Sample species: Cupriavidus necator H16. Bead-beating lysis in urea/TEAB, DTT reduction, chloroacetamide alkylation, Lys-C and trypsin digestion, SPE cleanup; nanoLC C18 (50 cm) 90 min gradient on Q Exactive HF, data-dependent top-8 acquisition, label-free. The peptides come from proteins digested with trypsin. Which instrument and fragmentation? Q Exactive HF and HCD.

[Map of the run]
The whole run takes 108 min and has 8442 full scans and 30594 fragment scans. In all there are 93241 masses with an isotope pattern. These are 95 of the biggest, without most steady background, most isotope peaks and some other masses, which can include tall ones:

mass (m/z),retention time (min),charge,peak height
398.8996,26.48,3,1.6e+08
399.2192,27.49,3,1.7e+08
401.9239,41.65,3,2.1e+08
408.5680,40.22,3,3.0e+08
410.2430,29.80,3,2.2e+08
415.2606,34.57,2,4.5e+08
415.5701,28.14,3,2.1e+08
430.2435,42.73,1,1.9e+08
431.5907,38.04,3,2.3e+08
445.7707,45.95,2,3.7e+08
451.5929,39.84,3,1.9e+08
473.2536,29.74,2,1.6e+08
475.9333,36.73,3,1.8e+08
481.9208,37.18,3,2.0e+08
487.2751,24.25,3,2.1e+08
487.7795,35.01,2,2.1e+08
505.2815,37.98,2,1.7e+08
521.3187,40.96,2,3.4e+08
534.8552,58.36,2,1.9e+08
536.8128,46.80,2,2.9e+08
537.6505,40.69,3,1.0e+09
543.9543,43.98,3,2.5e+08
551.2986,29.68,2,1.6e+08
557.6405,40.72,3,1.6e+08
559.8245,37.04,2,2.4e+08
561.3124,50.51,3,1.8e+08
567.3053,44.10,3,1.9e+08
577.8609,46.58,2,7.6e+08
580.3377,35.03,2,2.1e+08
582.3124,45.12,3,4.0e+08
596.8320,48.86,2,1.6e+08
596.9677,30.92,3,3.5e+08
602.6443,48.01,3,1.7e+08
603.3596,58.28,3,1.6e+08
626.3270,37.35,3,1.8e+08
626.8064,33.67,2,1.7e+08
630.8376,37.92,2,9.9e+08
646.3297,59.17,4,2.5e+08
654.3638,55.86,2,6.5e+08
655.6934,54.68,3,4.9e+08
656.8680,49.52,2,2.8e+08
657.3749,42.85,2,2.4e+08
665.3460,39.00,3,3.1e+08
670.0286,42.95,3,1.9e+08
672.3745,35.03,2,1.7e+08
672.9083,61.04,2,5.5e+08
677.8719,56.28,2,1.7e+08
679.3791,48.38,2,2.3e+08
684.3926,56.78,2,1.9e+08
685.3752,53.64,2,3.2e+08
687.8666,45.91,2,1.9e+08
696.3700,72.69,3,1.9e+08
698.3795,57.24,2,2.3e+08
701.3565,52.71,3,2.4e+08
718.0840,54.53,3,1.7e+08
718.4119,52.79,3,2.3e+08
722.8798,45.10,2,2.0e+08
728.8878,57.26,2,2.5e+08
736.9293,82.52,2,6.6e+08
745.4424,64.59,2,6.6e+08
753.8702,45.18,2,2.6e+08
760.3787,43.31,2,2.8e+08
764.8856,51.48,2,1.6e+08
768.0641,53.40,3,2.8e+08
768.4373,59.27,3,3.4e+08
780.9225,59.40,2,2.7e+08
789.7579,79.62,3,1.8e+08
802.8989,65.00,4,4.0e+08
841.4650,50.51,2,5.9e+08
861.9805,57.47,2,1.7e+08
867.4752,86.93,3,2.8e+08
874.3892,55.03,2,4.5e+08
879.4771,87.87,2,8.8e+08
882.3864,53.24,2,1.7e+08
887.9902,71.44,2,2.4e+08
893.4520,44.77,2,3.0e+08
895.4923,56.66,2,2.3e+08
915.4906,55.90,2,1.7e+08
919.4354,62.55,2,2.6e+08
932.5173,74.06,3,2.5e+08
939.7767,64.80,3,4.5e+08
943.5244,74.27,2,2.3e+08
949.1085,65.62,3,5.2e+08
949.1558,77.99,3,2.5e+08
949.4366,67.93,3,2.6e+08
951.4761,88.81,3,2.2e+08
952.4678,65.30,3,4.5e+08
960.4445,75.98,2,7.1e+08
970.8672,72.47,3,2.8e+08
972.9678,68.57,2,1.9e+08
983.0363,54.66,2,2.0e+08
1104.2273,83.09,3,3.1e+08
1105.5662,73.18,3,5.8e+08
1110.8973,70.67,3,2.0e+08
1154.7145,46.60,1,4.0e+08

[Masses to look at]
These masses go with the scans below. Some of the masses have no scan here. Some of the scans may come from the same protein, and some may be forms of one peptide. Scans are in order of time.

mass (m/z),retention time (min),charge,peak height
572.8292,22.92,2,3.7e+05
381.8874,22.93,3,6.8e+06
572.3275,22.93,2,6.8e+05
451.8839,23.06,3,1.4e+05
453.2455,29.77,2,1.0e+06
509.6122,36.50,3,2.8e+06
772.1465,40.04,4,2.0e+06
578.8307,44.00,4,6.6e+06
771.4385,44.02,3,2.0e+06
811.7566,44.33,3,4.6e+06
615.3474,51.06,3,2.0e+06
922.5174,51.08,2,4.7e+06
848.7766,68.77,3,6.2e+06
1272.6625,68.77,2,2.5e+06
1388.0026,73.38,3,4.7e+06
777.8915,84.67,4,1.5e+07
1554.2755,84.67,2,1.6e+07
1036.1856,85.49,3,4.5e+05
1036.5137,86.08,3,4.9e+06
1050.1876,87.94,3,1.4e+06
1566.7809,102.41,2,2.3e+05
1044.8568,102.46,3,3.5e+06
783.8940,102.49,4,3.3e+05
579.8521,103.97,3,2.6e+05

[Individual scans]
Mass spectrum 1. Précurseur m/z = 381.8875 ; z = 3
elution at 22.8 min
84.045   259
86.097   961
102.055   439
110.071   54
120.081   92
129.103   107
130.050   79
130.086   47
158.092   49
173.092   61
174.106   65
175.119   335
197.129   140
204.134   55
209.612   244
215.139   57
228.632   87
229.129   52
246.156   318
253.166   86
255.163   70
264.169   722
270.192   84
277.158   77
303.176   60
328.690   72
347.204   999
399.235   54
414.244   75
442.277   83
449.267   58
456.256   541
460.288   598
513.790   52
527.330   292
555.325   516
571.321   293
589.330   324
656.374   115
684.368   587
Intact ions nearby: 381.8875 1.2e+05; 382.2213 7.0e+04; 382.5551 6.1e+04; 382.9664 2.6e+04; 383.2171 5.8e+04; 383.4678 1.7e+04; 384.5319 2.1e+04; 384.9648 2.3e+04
Proposed peptide: LREGVELTAR
Chance of being right: 99%
Other possibilities: -
From: Protein GrpE (grpE, Q0KCJ3)
Annotated peaks: imm E-H2O 84.045 | imm L/I 86.097 | imm E 102.055 | y1-NH3 158.092 | int(TA) 173.092 | y3++ 174.106 | y1 175.119 | int(LT-H2O) 197.129 | int(LT) 215.139 | b4++ 228.632 | y2-NH3 229.129 | y2 246.156 | b2-NH3 253.166 | b2 270.192 | y3 347.204 | b3 399.235 | y4-H2O 442.277 | b4 456.256 | y4 460.288 | a5 527.330 | b5 555.325 | y5-H2O 571.321 | y5 589.330 | a6 656.374 | b6 684.368

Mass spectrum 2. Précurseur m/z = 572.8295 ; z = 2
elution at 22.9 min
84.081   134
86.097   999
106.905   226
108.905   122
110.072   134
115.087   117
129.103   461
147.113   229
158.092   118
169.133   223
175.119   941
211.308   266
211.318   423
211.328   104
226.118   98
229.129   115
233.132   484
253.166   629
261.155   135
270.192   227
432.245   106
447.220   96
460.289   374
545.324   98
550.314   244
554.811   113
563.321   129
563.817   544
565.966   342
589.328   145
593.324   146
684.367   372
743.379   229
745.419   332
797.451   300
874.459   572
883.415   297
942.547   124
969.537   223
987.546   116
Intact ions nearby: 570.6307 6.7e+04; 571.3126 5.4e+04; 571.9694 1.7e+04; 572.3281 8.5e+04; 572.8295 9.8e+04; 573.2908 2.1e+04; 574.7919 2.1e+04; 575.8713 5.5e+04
Proposed peptide: LREGVELTAR with an M+1 precursor
Chance of being right: 99%
Other possibilities: -
From: Protein GrpE (grpE, Q0KCJ3)
Annotated peaks: imm L/I 86.097 | y1-NH3 158.092 | y1 175.119 | y2-NH3 229.129 | b2-NH3 253.166 | b2 270.192 | y4 460.289 | parent-H2O++ 563.321 | parent-NH3++ 563.817 | y5 589.328 | b6 684.367 | y7 745.419 | b7 797.451 | y8 874.459 | b9 969.537

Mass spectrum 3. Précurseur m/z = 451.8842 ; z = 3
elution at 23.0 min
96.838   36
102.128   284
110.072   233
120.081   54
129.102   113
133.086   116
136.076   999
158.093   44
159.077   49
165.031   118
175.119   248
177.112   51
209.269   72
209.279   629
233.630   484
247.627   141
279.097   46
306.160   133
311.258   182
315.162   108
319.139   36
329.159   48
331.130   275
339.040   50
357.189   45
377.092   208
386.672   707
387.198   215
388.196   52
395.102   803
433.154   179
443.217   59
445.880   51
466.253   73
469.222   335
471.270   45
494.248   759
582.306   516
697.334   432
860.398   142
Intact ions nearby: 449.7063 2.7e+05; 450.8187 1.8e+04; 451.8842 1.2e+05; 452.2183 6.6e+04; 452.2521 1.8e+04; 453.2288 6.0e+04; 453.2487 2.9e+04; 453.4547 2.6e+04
Proposed peptide: AREHYDLYMR
Chance of being right: 99%
Other possibilities: -
From: Protein GrpE (grpE, Q0KCJ3)
Annotated peaks: imm H 110.072 | imm Y 136.076 | y1-NH3 158.093 | y1 175.119 | b4++ 247.627 | int(YD) 279.097 | y2 306.160 | b5++ 329.159 | b3 357.189 | b6++ 386.672 | b7++ 443.217 | parent-H2O+++ 445.880 | a4 466.253 | y3 469.222 | b4 494.248 | y4 582.306 | y5 697.334 | y6 860.398

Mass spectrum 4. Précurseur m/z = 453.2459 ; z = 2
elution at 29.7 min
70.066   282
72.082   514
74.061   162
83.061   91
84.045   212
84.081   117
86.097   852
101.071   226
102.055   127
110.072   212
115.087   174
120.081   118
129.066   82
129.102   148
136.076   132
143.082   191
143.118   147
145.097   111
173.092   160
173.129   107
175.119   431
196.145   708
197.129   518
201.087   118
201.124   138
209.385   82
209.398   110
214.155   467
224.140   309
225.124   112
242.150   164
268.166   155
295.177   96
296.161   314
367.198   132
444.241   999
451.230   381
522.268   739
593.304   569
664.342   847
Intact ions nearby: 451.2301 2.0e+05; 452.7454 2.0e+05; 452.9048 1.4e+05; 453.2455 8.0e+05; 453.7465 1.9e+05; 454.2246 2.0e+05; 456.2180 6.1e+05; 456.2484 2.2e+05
Proposed peptide: QLAAAFER
Chance of being right: 99%
Other possibilities: -
From: Protein GrpE (grpE, Q0KCJ3)
Annotated peaks: imm E-H2O 84.045 | imm L/I 86.097 | a1 101.071 | imm E 102.055 | int(AA-CO) 115.087 | imm F 120.081 | int(AA) 143.082 | y1 175.119 | a2 214.155 | b2-H2O 224.140 | b2-NH3 225.124 | b2 242.150 | b3-H2O 295.177 | b3-NH3 296.161 | b4-NH3 367.198 | parent-H2O++ 444.241 | y3 451.230 | y4 522.268 | y5 593.304 | y6 664.342

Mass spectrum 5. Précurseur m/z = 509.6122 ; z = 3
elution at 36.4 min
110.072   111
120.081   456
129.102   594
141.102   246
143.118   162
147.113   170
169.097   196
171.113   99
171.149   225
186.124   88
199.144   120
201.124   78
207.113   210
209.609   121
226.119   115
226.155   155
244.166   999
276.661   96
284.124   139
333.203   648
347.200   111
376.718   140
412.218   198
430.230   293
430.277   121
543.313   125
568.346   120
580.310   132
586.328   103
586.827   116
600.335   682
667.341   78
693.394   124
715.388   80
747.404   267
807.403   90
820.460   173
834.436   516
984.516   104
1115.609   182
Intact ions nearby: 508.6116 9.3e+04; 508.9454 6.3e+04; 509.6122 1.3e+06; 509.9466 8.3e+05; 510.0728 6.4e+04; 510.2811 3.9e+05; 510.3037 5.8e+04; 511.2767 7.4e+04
Proposed peptide: PADKPAISFGIGEPK
Chance of being right: 99%
Other possibilities: -
From: Aminotransferase, class I and II (H16_A2065, Q0KA06)
Annotated peaks: imm F 120.081 | y1-H2O 129.102 | a2 141.102 | int(GI-CO) 143.118 | y1 147.113 | b2 169.097 | int(GI) 171.113 | int(IS) 201.124 | y2-H2O 226.155 | y2 244.166 | b3 284.124 | b7++ 347.200 | b4 412.218 | y4 430.230 | y5 543.313 | b6 580.310 | y6 600.335 | b7 693.394 | y14++ 715.388 | y7 747.404 | y8 834.436 | b10 984.516 | y11 1115.609

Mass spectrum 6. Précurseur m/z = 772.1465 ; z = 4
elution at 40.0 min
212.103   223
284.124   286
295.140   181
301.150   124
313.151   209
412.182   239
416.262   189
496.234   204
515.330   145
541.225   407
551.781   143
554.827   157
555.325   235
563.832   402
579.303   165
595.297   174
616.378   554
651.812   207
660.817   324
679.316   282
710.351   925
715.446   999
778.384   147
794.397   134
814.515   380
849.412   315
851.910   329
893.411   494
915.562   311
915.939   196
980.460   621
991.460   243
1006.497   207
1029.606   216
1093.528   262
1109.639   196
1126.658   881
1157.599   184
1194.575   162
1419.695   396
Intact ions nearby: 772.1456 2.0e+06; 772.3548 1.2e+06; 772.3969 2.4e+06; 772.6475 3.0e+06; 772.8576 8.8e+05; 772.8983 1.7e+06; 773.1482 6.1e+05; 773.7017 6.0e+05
Proposed peptide: FDPHRHQAISMVPADQEPNTVVTVLQR
Chance of being right: 99%
Other possibilities: -
From: Protein GrpE (grpE, Q0KCJ3)
Annotated peaks: int(PN) 212.103 | int(PAD) 284.124 | int(PNT-H2O) 295.140 | int(PNT) 313.151 | int(PADQ) 412.182 | y3 416.262 | y4 515.330 | int(PADQE) 541.225 | b9++ 551.781 | y10-H2O++ 554.827 | y10++ 563.832 | b10++ 595.297 | y5 616.378 | b11-H2O++ 651.812 | b11++ 660.817 | b12++ 710.351 | y6 715.446 | b14++ 794.397 | y7 814.515 | b15++ 851.910 | y8 915.562 | b16++ 915.939 | b17++ 980.460 | y9 1029.606 | y10-NH3 1109.639 | y10 1126.658 | b12 1419.695
Likely interfering peptide: GEYTSIDVADGNFR/2 at m/z 772.35, with y6 679.316 | y7 778.384 | y8 893.411 | y9 1006.497 | y10 1093.528 | y11 1194.575

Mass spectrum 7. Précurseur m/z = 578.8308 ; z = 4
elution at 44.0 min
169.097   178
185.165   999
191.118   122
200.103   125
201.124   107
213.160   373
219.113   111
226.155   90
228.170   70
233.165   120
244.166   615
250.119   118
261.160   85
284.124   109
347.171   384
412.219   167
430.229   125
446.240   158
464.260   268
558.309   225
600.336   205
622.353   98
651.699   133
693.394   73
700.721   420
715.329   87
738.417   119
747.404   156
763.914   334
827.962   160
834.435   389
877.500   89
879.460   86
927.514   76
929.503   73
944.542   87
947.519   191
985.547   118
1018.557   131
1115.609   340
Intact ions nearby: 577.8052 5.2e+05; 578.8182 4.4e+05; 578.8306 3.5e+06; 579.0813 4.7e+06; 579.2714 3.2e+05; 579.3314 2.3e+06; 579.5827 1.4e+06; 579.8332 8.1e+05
Compared with scan 5, this peptide measures about 785.48 Da heavier. Shared peaks include scan 5's y2, y4, y6, y7, y8 and y11.
Proposed peptide: VLFAQVKPADKPAISFGIGEPK
Chance of being right: 99%
Other possibilities: -
From: Aminotransferase, class I and II (H16_A2065, Q0KA06)
Annotated peaks: int(PA) 169.097 | a2 185.165 | int(FA-CO) 191.118 | int(AQ) 200.103 | int(IS) 201.124 | b2 213.160 | int(FA) 219.113 | y2-H2O 226.155 | int(VK) 228.170 | int(LF-CO) 233.165 | y2 244.166 | int(LF) 261.160 | int(PAD) 284.124 | int(FAQ) 347.171 | y4-H2O 412.219 | y4 430.229 | int(FAQV) 446.240 | y11++ 558.309 | y6 600.336 | y12++ 622.353 | y19+++ 651.699 | y20+++ 700.721 | y21+++ 738.417 | y7 747.404 | y15++ 763.914 | y16++ 827.962 | y8 834.435 | y17++ 877.500 | y9-H2O 929.503 | y9 947.519 | y10 1018.557 | y11 1115.609

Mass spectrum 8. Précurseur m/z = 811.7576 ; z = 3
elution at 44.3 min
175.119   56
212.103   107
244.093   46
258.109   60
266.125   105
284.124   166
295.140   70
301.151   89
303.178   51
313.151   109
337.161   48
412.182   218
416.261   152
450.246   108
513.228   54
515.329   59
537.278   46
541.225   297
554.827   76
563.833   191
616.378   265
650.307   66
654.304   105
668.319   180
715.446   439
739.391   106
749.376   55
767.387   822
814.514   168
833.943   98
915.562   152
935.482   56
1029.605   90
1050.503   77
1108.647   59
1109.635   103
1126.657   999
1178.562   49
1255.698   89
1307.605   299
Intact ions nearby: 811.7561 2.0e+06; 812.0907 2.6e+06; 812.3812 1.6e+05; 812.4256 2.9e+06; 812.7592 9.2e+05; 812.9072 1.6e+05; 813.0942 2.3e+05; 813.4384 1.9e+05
Compared with scan 6, the neutral mass is about 652.31 Da lighter. The peaks in common include scan 6's y4, y5, y6, y7, y8, y9, y10 and y10++. Moved by the same mass, divided by the ion's charge: scan 6's b12 to 767.387 (b7 here), b17++ to 654.304 (b12++ here).
Proposed peptide: HQAISMVPADQEPNTVVTVLQR
Chance of being right: 99%
Other possibilities: -
From: Protein GrpE (grpE, Q0KCJ3)
Annotated peaks: y1 175.119 | int(PN) 212.103 | int(DQ) 244.093 | int(QE) 258.109 | b2 266.125 | int(PAD) 284.124 | int(PNT-H2O) 295.140 | y2 303.178 | int(PNT) 313.151 | b3 337.161 | int(PADQ) 412.182 | y3 416.261 | b4 450.246 | y4 515.329 | b5 537.278 | int(PADQE) 541.225 | y10-H2O++ 554.827 | y10++ 563.833 | y5 616.378 | b6-H2O 650.307 | b12++ 654.304 | b6 668.319 | y6 715.446 | a7 739.391 | b7-H2O 749.376 | b7 767.387 | y7 814.514 | y15++ 833.943 | y8 915.562 | b9 935.482 | y9 1029.605 | b10 1050.503 | y10-H2O 1108.647 | y10-NH3 1109.635 | y10 1126.657 | b11 1178.562 | y11 1255.698 | b12 1307.605

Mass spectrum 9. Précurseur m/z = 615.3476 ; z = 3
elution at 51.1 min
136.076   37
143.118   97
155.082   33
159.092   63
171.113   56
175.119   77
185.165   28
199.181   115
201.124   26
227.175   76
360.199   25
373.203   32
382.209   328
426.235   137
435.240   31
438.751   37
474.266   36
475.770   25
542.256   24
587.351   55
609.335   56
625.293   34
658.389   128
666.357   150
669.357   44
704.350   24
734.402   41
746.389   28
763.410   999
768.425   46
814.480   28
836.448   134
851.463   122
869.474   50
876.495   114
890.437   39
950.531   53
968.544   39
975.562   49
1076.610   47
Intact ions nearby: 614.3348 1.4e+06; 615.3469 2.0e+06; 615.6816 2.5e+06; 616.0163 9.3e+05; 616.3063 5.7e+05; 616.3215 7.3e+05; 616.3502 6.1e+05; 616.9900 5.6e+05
Proposed peptide: LLAEQNVTVLPGSYLAR
Chance of being right: 99%
Other possibilities: -
From: Aminotransferase, class I and II (H16_A2065, Q0KA06)
Annotated peaks: imm Y 136.076 | int(PG) 155.082 | y1 175.119 | a2 199.181 | int(VT) 201.124 | b2 227.175 | y7-H2O++ 373.203 | y7++ 382.209 | y8++ 438.751 | y5 609.335 | y6 666.357 | b6 669.357 | y7-NH3 746.389 | y7 763.410 | b7 768.425 | b8-H2O 851.463 | b8 869.474 | y8 876.495 | b9-H2O 950.531 | b9 968.544 | y9 975.562 | y10 1076.610
Likely interfering peptide: GLASLC[+57.0215]IGGGM[+15.9949]GVALAVER/3 at m/z 616.32, with b2 171.113 | y4 474.266 | y5 587.351 | y6 658.389 | y8 814.480

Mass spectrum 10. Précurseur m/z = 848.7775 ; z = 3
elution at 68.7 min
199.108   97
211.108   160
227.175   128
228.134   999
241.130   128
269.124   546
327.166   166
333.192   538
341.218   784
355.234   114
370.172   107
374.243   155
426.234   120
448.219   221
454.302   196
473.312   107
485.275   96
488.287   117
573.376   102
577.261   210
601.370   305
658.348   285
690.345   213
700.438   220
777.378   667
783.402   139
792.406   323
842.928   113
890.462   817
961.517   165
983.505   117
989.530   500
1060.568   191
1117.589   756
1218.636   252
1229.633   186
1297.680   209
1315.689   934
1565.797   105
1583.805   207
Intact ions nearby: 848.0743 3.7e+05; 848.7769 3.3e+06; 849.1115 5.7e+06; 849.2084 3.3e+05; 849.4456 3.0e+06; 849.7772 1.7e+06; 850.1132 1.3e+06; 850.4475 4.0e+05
Proposed peptide: VQLLFVC[+57.0215]TPGNPTGAVLSLEDWK
Chance of being right: 99%
Other possibilities: -
From: Aminotransferase, class I and II (H16_A2065, Q0KA06)
Annotated peaks: int(TP) 199.108 | b2-NH3 211.108 | int(LL) 227.175 | b2 228.134 | int(PGN) 269.124 | int(PTGA) 327.166 | y2 333.192 | b3 341.218 | int(QLL) 355.234 | int(TPGN) 370.172 | int(LLF) 374.243 | int(PTGAV) 426.234 | y3 448.219 | b4 454.302 | int(LLFV) 473.312 | a5 573.376 | y4 577.261 | b5 601.370 | y12++ 658.348 | y5 690.345 | b6 700.438 | y6 777.378 | y15-H2O++ 783.402 | y15++ 792.406 | y16++ 842.928 | y7 890.462 | b8 961.517 | y8 989.530 | y9 1060.568 | y10 1117.589 | y11 1218.636 | b11 1229.633 | y12-H2O 1297.680 | y12 1315.689 | y15-H2O 1565.797 | y15 1583.805

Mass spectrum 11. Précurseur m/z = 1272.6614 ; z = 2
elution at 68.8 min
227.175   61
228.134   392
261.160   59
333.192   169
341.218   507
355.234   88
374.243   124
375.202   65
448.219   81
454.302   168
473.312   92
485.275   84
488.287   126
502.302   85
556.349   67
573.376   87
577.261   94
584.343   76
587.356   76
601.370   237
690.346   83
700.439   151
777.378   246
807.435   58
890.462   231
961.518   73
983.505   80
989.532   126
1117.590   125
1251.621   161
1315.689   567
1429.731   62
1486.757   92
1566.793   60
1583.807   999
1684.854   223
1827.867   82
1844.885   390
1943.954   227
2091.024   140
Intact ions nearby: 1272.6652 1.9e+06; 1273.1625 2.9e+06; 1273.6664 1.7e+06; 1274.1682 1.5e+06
Same neutral mass as scan 10, at another charge and at about the same time. Shared peaks include scan 10's y4, y5, y6, y7, y8, y10, y12 and y15.
Proposed peptide: VQLLFVC[+57.0215]TPGNPTGAVLSLEDWK
Chance of being right: 99%
Other possibilities: -
From: Aminotransferase, class I and II (H16_A2065, Q0KA06)
Annotated peaks: int(LL) 227.175 | b2 228.134 | int(LF) 261.160 | y2 333.192 | b3 341.218 | int(QLL) 355.234 | int(LLF) 374.243 | y3 448.219 | b4 454.302 | int(LLFV) 473.312 | int(QLLF) 502.302 | a5 573.376 | y4 577.261 | b5-NH3 584.343 | b5 601.370 | y5 690.346 | b6 700.439 | y6 777.378 | y7 890.462 | b8 961.518 | y8 989.532 | y10 1117.590 | y12 1315.689 | y13 1429.731 | y14 1486.757 | y15-NH3 1566.793 | y15 1583.807 | y16 1684.854 | y17-NH3 1827.867 | y17 1844.885 | y18 1943.954 | y19 2091.024

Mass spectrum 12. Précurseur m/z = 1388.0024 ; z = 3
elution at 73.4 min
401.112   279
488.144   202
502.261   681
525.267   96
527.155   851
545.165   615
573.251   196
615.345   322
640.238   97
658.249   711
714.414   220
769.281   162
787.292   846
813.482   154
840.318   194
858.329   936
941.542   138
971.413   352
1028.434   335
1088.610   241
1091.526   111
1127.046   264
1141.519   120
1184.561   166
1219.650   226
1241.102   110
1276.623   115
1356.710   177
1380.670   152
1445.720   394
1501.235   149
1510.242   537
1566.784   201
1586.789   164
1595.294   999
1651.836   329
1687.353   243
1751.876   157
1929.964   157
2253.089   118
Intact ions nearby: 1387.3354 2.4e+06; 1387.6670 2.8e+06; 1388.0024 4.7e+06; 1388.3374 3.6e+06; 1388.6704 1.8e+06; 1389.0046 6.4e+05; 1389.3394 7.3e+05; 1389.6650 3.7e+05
Proposed peptide: C[+57.0215]AADN[+0.9840]GLEALGIELPQ[+0.9840]ALDAHAATTNWHMFQVVLPTER
Chance of being right: 25%
Other possibilities: C[+57.0215]AADN[+0.9840]GLEALGIELPQALDAHAATTN[+0.9840]WHMFQVVLPTER - 25%
Too few site-determining ions to place the modification firmly.
From: DegT/DnrJ/EryC1/StrS aminotransferase family protein (BJN34_29855, A0A1U9V127), if the peptide is right
Annotated peaks (top candidate): y4 502.261 | y5 615.345 | y6 714.414 | y7 813.482 | y8 941.542 | y9 1088.610 | y10 1219.650 | y11 1356.710 | y16 1929.964

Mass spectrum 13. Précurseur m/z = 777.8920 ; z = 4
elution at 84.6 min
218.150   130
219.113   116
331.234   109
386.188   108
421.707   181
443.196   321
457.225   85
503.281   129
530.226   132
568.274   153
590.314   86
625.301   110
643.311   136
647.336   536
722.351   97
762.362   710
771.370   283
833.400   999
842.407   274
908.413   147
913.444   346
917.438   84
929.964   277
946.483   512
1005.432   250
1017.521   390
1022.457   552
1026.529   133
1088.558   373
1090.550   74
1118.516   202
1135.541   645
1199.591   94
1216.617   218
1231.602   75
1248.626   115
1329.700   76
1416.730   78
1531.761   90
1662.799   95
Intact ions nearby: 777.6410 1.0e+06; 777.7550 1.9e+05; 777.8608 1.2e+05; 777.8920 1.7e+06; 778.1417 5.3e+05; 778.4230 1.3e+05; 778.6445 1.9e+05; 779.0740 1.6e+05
Proposed peptide: FAIENFADNLLPVMDSLQAALADGSGDIAK with an M+2 precursor
Chance of being right: 99%
Other possibilities: -
From: Protein GrpE (grpE, Q0KCJ3)
Annotated peaks: y2 218.150 | b2 219.113 | y3 331.234 | int(PVMD) 443.196 | y5 503.281 | int(PVMDS) 530.226 | y6 590.314 | int(PVMDSL) 643.311 | y7 647.336 | b6 722.351 | y8 762.362 | y9 833.400 | b8 908.413 | y19++ 929.964 | y10 946.483 | b9-NH3 1005.432 | y11 1017.521 | b9 1022.457 | y12 1088.558 | b10-NH3 1118.516 | b10 1135.541 | y13-NH3 1199.591 | y13 1216.617 | b11-NH3 1231.602 | b11 1248.626 | y14 1329.700 | y15 1416.730 | y16 1531.761 | y17 1662.799

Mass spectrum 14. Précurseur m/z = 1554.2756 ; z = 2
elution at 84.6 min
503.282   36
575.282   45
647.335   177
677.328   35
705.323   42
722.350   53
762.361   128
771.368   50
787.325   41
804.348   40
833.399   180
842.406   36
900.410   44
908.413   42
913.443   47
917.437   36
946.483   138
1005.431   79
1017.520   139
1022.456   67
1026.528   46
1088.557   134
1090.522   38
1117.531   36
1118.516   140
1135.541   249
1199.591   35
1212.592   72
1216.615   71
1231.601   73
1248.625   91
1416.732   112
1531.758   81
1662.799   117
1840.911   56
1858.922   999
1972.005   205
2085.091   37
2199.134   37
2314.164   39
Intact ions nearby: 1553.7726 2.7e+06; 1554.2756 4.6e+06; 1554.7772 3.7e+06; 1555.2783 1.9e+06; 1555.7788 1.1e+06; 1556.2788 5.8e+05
Proposed peptide: FAIENFADNLLPVMDSLQAALADGSGDIAK with an M+1 precursor
Chance of being right: 99%
Other possibilities: -
From: Protein GrpE (grpE, Q0KCJ3)
Annotated peaks: y5 503.282 | b5 575.282 | y7 647.335 | b6-NH3 705.323 | b6 722.350 | y8 762.361 | y9 833.399 | b8 908.413 | y10 946.483 | b9-NH3 1005.431 | y11 1017.520 | b9 1022.456 | y12 1088.557 | b10-H2O 1117.531 | b10-NH3 1118.516 | b10 1135.541 | y13-NH3 1199.591 | y13 1216.615 | b11-NH3 1231.601 | b11 1248.625 | y15 1416.732 | y16 1531.758 | y17 1662.799 | y19-H2O 1840.911 | y19 1858.922 | y20 1972.005 | y21 2085.091 | y22 2199.134 | y23 2314.164

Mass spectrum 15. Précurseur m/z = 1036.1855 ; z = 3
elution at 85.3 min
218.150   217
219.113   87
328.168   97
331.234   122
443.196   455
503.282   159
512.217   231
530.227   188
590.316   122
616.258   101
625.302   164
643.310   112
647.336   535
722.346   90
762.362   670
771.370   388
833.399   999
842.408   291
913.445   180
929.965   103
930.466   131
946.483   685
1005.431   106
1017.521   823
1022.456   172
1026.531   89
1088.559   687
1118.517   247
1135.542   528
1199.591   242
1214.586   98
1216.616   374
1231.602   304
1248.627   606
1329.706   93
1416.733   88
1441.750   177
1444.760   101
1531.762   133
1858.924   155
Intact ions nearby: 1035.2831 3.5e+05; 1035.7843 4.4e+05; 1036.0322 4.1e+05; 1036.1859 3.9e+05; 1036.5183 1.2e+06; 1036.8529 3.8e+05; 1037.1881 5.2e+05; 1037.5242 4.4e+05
Proposed peptide: FAIENFADNLLPVMDSLQAALADGSGDIAK
Chance of being right: 99%
Other possibilities: -
From: Protein GrpE (grpE, Q0KCJ3)
Annotated peaks: y2 218.150 | b2 219.113 | int(PVM) 328.168 | y3 331.234 | int(PVMD) 443.196 | y5 503.282 | int(PVMDS) 530.227 | y6 590.316 | int(PVMDSL) 643.310 | y7 647.336 | b6 722.346 | y8 762.362 | y9 833.399 | y19++ 929.965 | y19++ M+1 930.466 | y10 946.483 | b9-NH3 1005.431 | y11 1017.521 | b9 1022.456 | y12 1088.559 | b10-NH3 1118.517 | b10 1135.542 | y13-NH3 1199.591 | y13 1216.616 | b11-NH3 1231.602 | b11 1248.627 | y14 1329.706 | y15 1416.733 | b13 1444.760 | y16 1531.762 | y19 1858.924

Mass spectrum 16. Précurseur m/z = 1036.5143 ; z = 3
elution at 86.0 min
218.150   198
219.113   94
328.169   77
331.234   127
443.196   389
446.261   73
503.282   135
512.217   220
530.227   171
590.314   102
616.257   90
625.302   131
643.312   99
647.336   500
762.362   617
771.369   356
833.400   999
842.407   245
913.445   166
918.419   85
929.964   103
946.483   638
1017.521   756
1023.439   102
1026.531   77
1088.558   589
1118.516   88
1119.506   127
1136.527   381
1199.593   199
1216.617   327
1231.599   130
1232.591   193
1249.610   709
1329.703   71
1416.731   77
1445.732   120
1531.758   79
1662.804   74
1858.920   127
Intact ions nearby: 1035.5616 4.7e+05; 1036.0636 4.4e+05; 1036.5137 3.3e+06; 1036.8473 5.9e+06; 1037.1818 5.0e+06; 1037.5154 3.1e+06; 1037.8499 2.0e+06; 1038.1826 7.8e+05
Against scan 15, the neutral mass is about 0.99 Da heavier. Shared peaks include that scan's y11, y12, y13, y14, y15, y16, y19 and y19++. Shifted by that mass: scan 15's b9 to 1023.439, b10 to 1136.527, b11 to 1249.610, b13 to 1445.732.
Proposed peptide: FAIEN[+0.9840]FADNLLPVMDSLQAALADGSGDIAK
Chance of being right: 50%
Other possibilities: FAIENFADN[+0.9840]LLPVMDSLQAALADGSGDIAK - 40%
Too few site-determining ions to place the modification firmly.
From: Protein GrpE (grpE, Q0KCJ3)
Annotated peaks (top candidate): y2 218.150 | b2 219.113 | int(PVM) 328.169 | y3 331.234 | int(PVMD) 443.196 | y4 446.261 | y5 503.282 | int(PVMDS) 530.227 | y6 590.314 | int(PVMDSL) 643.312 | y7 647.336 | y8 762.362 | y9 833.400 | y19++ 929.964 | y10 946.483 | y11 1017.521 | b9 1023.439 | y12 1088.558 | b10-H2O 1118.516 | b10-NH3 1119.506 | b10 1136.527 | y13-NH3 1199.593 | y13 1216.617 | b11-H2O 1231.599 | b11-NH3 1232.591 | b11 1249.610 | y14 1329.703 | y15 1416.731 | b13 1445.732 | y16 1531.758 | y17 1662.804 | y19 1858.920

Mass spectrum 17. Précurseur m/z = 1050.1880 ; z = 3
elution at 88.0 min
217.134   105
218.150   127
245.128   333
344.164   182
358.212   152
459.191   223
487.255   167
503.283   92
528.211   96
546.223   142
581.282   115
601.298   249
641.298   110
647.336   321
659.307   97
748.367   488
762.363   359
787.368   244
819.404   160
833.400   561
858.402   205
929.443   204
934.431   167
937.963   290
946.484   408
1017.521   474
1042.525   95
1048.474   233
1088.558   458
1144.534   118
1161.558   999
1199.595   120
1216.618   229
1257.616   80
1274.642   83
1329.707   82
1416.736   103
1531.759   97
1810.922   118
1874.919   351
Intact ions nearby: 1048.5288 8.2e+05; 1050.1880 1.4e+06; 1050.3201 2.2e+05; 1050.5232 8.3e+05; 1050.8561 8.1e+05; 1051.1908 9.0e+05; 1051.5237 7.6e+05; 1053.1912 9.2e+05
Relative to scan 15, the neutral mass is about 42.01 Da heavier. Recurring here: scan 15's y9, y10, y11, y12, y13, y14, y15 and y16.
Proposed peptide: [+26.0157]-FAIENFADNLLPVM[+15.9949]DSLQAALADGSGDIAK
Chance of being right: 85%
Other possibilities: -
From: Protein GrpE (grpE, Q0KCJ3)
Annotated peaks: a2 217.134 | y2 218.150 | b2 245.128 | int(PVM[+15.9949]) 344.164 | b3 358.212 | int(PVM[+15.9949]D) 459.191 | b4 487.255 | y5 503.283 | int(PVM[+15.9949]DS) 546.223 | b5 601.298 | y7 647.336 | int(PVM[+15.9949]DSL) 659.307 | b6 748.367 | y8 762.363 | b7 819.404 | y9 833.400 | b8 934.431 | y19++ 937.963 | y10 946.484 | y11 1017.521 | y21-NH3++ 1042.525 | b9 1048.474 | y12 1088.558 | b10-NH3 1144.534 | b10 1161.558 | y13-NH3 1199.595 | y13 1216.618 | b11-NH3 1257.616 | b11 1274.642 | y14 1329.707 | y15 1416.736 | y16 1531.759 | y19-CH4SO 1810.922 | y19 1874.919

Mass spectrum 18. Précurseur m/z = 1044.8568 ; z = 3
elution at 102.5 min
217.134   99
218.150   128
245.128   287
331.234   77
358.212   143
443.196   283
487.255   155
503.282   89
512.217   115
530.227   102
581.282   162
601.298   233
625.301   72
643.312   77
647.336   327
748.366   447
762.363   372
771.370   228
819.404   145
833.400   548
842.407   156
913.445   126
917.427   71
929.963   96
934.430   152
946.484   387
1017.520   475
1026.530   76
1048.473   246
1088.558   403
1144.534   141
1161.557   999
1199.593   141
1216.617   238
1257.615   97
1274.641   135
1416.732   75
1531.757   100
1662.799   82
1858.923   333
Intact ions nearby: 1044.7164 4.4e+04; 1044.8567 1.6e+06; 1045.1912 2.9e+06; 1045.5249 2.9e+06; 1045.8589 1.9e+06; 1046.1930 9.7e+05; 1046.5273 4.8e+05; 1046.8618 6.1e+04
Relative to scan 17, this peptide measures about 15.99 Da lighter. Recurring here: that scan's y8, y9, y10, y11, y12, y13, y15 and y16. Moved by the same mass, divided by the ion's charge: scan 17's y19 to 1858.923, y19++ to 929.963.
Proposed peptide: [+26.0157]-FAIENFADNLLPVMDSLQAALADGSGDIAK
Chance of being right: 85%
Other possibilities: -
From: Protein GrpE (grpE, Q0KCJ3)
Annotated peaks: a2 217.134 | y2 218.150 | b2 245.128 | y3 331.234 | b3 358.212 | int(PVMD) 443.196 | b4 487.255 | y5 503.282 | int(PVMDS) 530.227 | b5 601.298 | int(PVMDSL) 643.312 | y7 647.336 | b6 748.366 | y8 762.363 | b7 819.404 | y9 833.400 | y19++ 929.963 | b8 934.430 | y10 946.484 | y11 1017.520 | b9 1048.473 | y12 1088.558 | b10-NH3 1144.534 | b10 1161.557 | y13-NH3 1199.593 | y13 1216.617 | b11-NH3 1257.615 | b11 1274.641 | y15 1416.732 | y16 1531.757 | y17 1662.799 | y19 1858.923

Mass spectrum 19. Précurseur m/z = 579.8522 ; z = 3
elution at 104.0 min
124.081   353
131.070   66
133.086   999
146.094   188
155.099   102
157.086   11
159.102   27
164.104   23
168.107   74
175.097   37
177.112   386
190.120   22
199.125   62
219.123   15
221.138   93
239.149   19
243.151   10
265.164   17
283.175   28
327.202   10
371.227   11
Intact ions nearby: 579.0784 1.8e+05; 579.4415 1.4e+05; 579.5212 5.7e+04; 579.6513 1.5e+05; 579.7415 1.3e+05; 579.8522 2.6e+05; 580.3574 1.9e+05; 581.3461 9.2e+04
Proposed peptide: unidentified

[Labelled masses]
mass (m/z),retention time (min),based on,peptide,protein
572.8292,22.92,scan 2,LREGVELTAR with an M+1 precursor,grpE
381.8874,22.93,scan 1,LREGVELTAR,grpE
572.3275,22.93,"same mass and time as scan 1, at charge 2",LREGVELTAR,grpE
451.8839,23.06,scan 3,AREHYDLYMR,grpE
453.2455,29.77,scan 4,QLAAAFER,grpE
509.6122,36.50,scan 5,PADKPAISFGIGEPK,"Aminotransferase, class I and II (Q0KA06)"
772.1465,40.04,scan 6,FDPHRHQAISMVPADQEPNTVVTVLQR,grpE
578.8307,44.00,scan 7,VLFAQVKPADKPAISFGIGEPK,"Aminotransferase, class I and II (Q0KA06)"
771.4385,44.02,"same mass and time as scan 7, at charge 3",VLFAQVKPADKPAISFGIGEPK,"Aminotransferase, class I and II (Q0KA06)"
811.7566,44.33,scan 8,HQAISMVPADQEPNTVVTVLQR,grpE
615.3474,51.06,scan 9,LLAEQNVTVLPGSYLAR,"Aminotransferase, class I and II (Q0KA06)"
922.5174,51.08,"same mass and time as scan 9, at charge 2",LLAEQNVTVLPGSYLAR,"Aminotransferase, class I and II (Q0KA06)"
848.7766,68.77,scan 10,VQLLFVC[+57.0215]TPGNPTGAVLSLEDWK,"Aminotransferase, class I and II (Q0KA06)"
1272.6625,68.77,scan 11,VQLLFVC[+57.0215]TPGNPTGAVLSLEDWK,"Aminotransferase, class I and II (Q0KA06)"
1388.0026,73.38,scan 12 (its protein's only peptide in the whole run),C[+57.0215]AADN[+0.9840]GLEALGIELPQ[+0.9840]ALDAHAATTNWHMFQVVLPTER (only a guess),"DegT/DnrJ/EryC1/StrS aminotransferase family protein (A0A1U9V127), if the peptide is right (rests on one peptide)"
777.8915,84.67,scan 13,FAIENFADNLLPVMDSLQAALADGSGDIAK with an M+2 precursor,grpE
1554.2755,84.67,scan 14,FAIENFADNLLPVMDSLQAALADGSGDIAK with an M+1 precursor,grpE
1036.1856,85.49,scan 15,FAIENFADNLLPVMDSLQAALADGSGDIAK,grpE
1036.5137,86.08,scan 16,FAIEN[+0.9840]FADNLLPVMDSLQAALADGSGDIAK (site uncertain),grpE
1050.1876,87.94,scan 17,[+26.0157]-FAIENFADNLLPVM[+15.9949]DSLQAALADGSGDIAK,grpE
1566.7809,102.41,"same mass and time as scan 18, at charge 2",[+26.0157]-FAIENFADNLLPVMDSLQAALADGSGDIAK,grpE
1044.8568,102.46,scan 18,[+26.0157]-FAIENFADNLLPVMDSLQAALADGSGDIAK,grpE
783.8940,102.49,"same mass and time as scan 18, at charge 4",[+26.0157]-FAIENFADNLLPVMDSLQAALADGSGDIAK,grpE
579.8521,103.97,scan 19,no label,-

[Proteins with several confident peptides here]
- Scans 1, 2, 3, 4, 6, 8, 13, 14, 15, 16, 17 and 18: 6 peptides of Protein GrpE (grpE, Q0KCJ3). These scans cover residues 49-58, 80-127 and 140-166 of its 186 residues.
- Scans 5, 7, 9, 10 and 11: 4 peptides of Aminotransferase, class I and II (H16_A2065, Q0KA06). These scans cover residues 18-39, 166-188 and 345-361 of its 399 residues.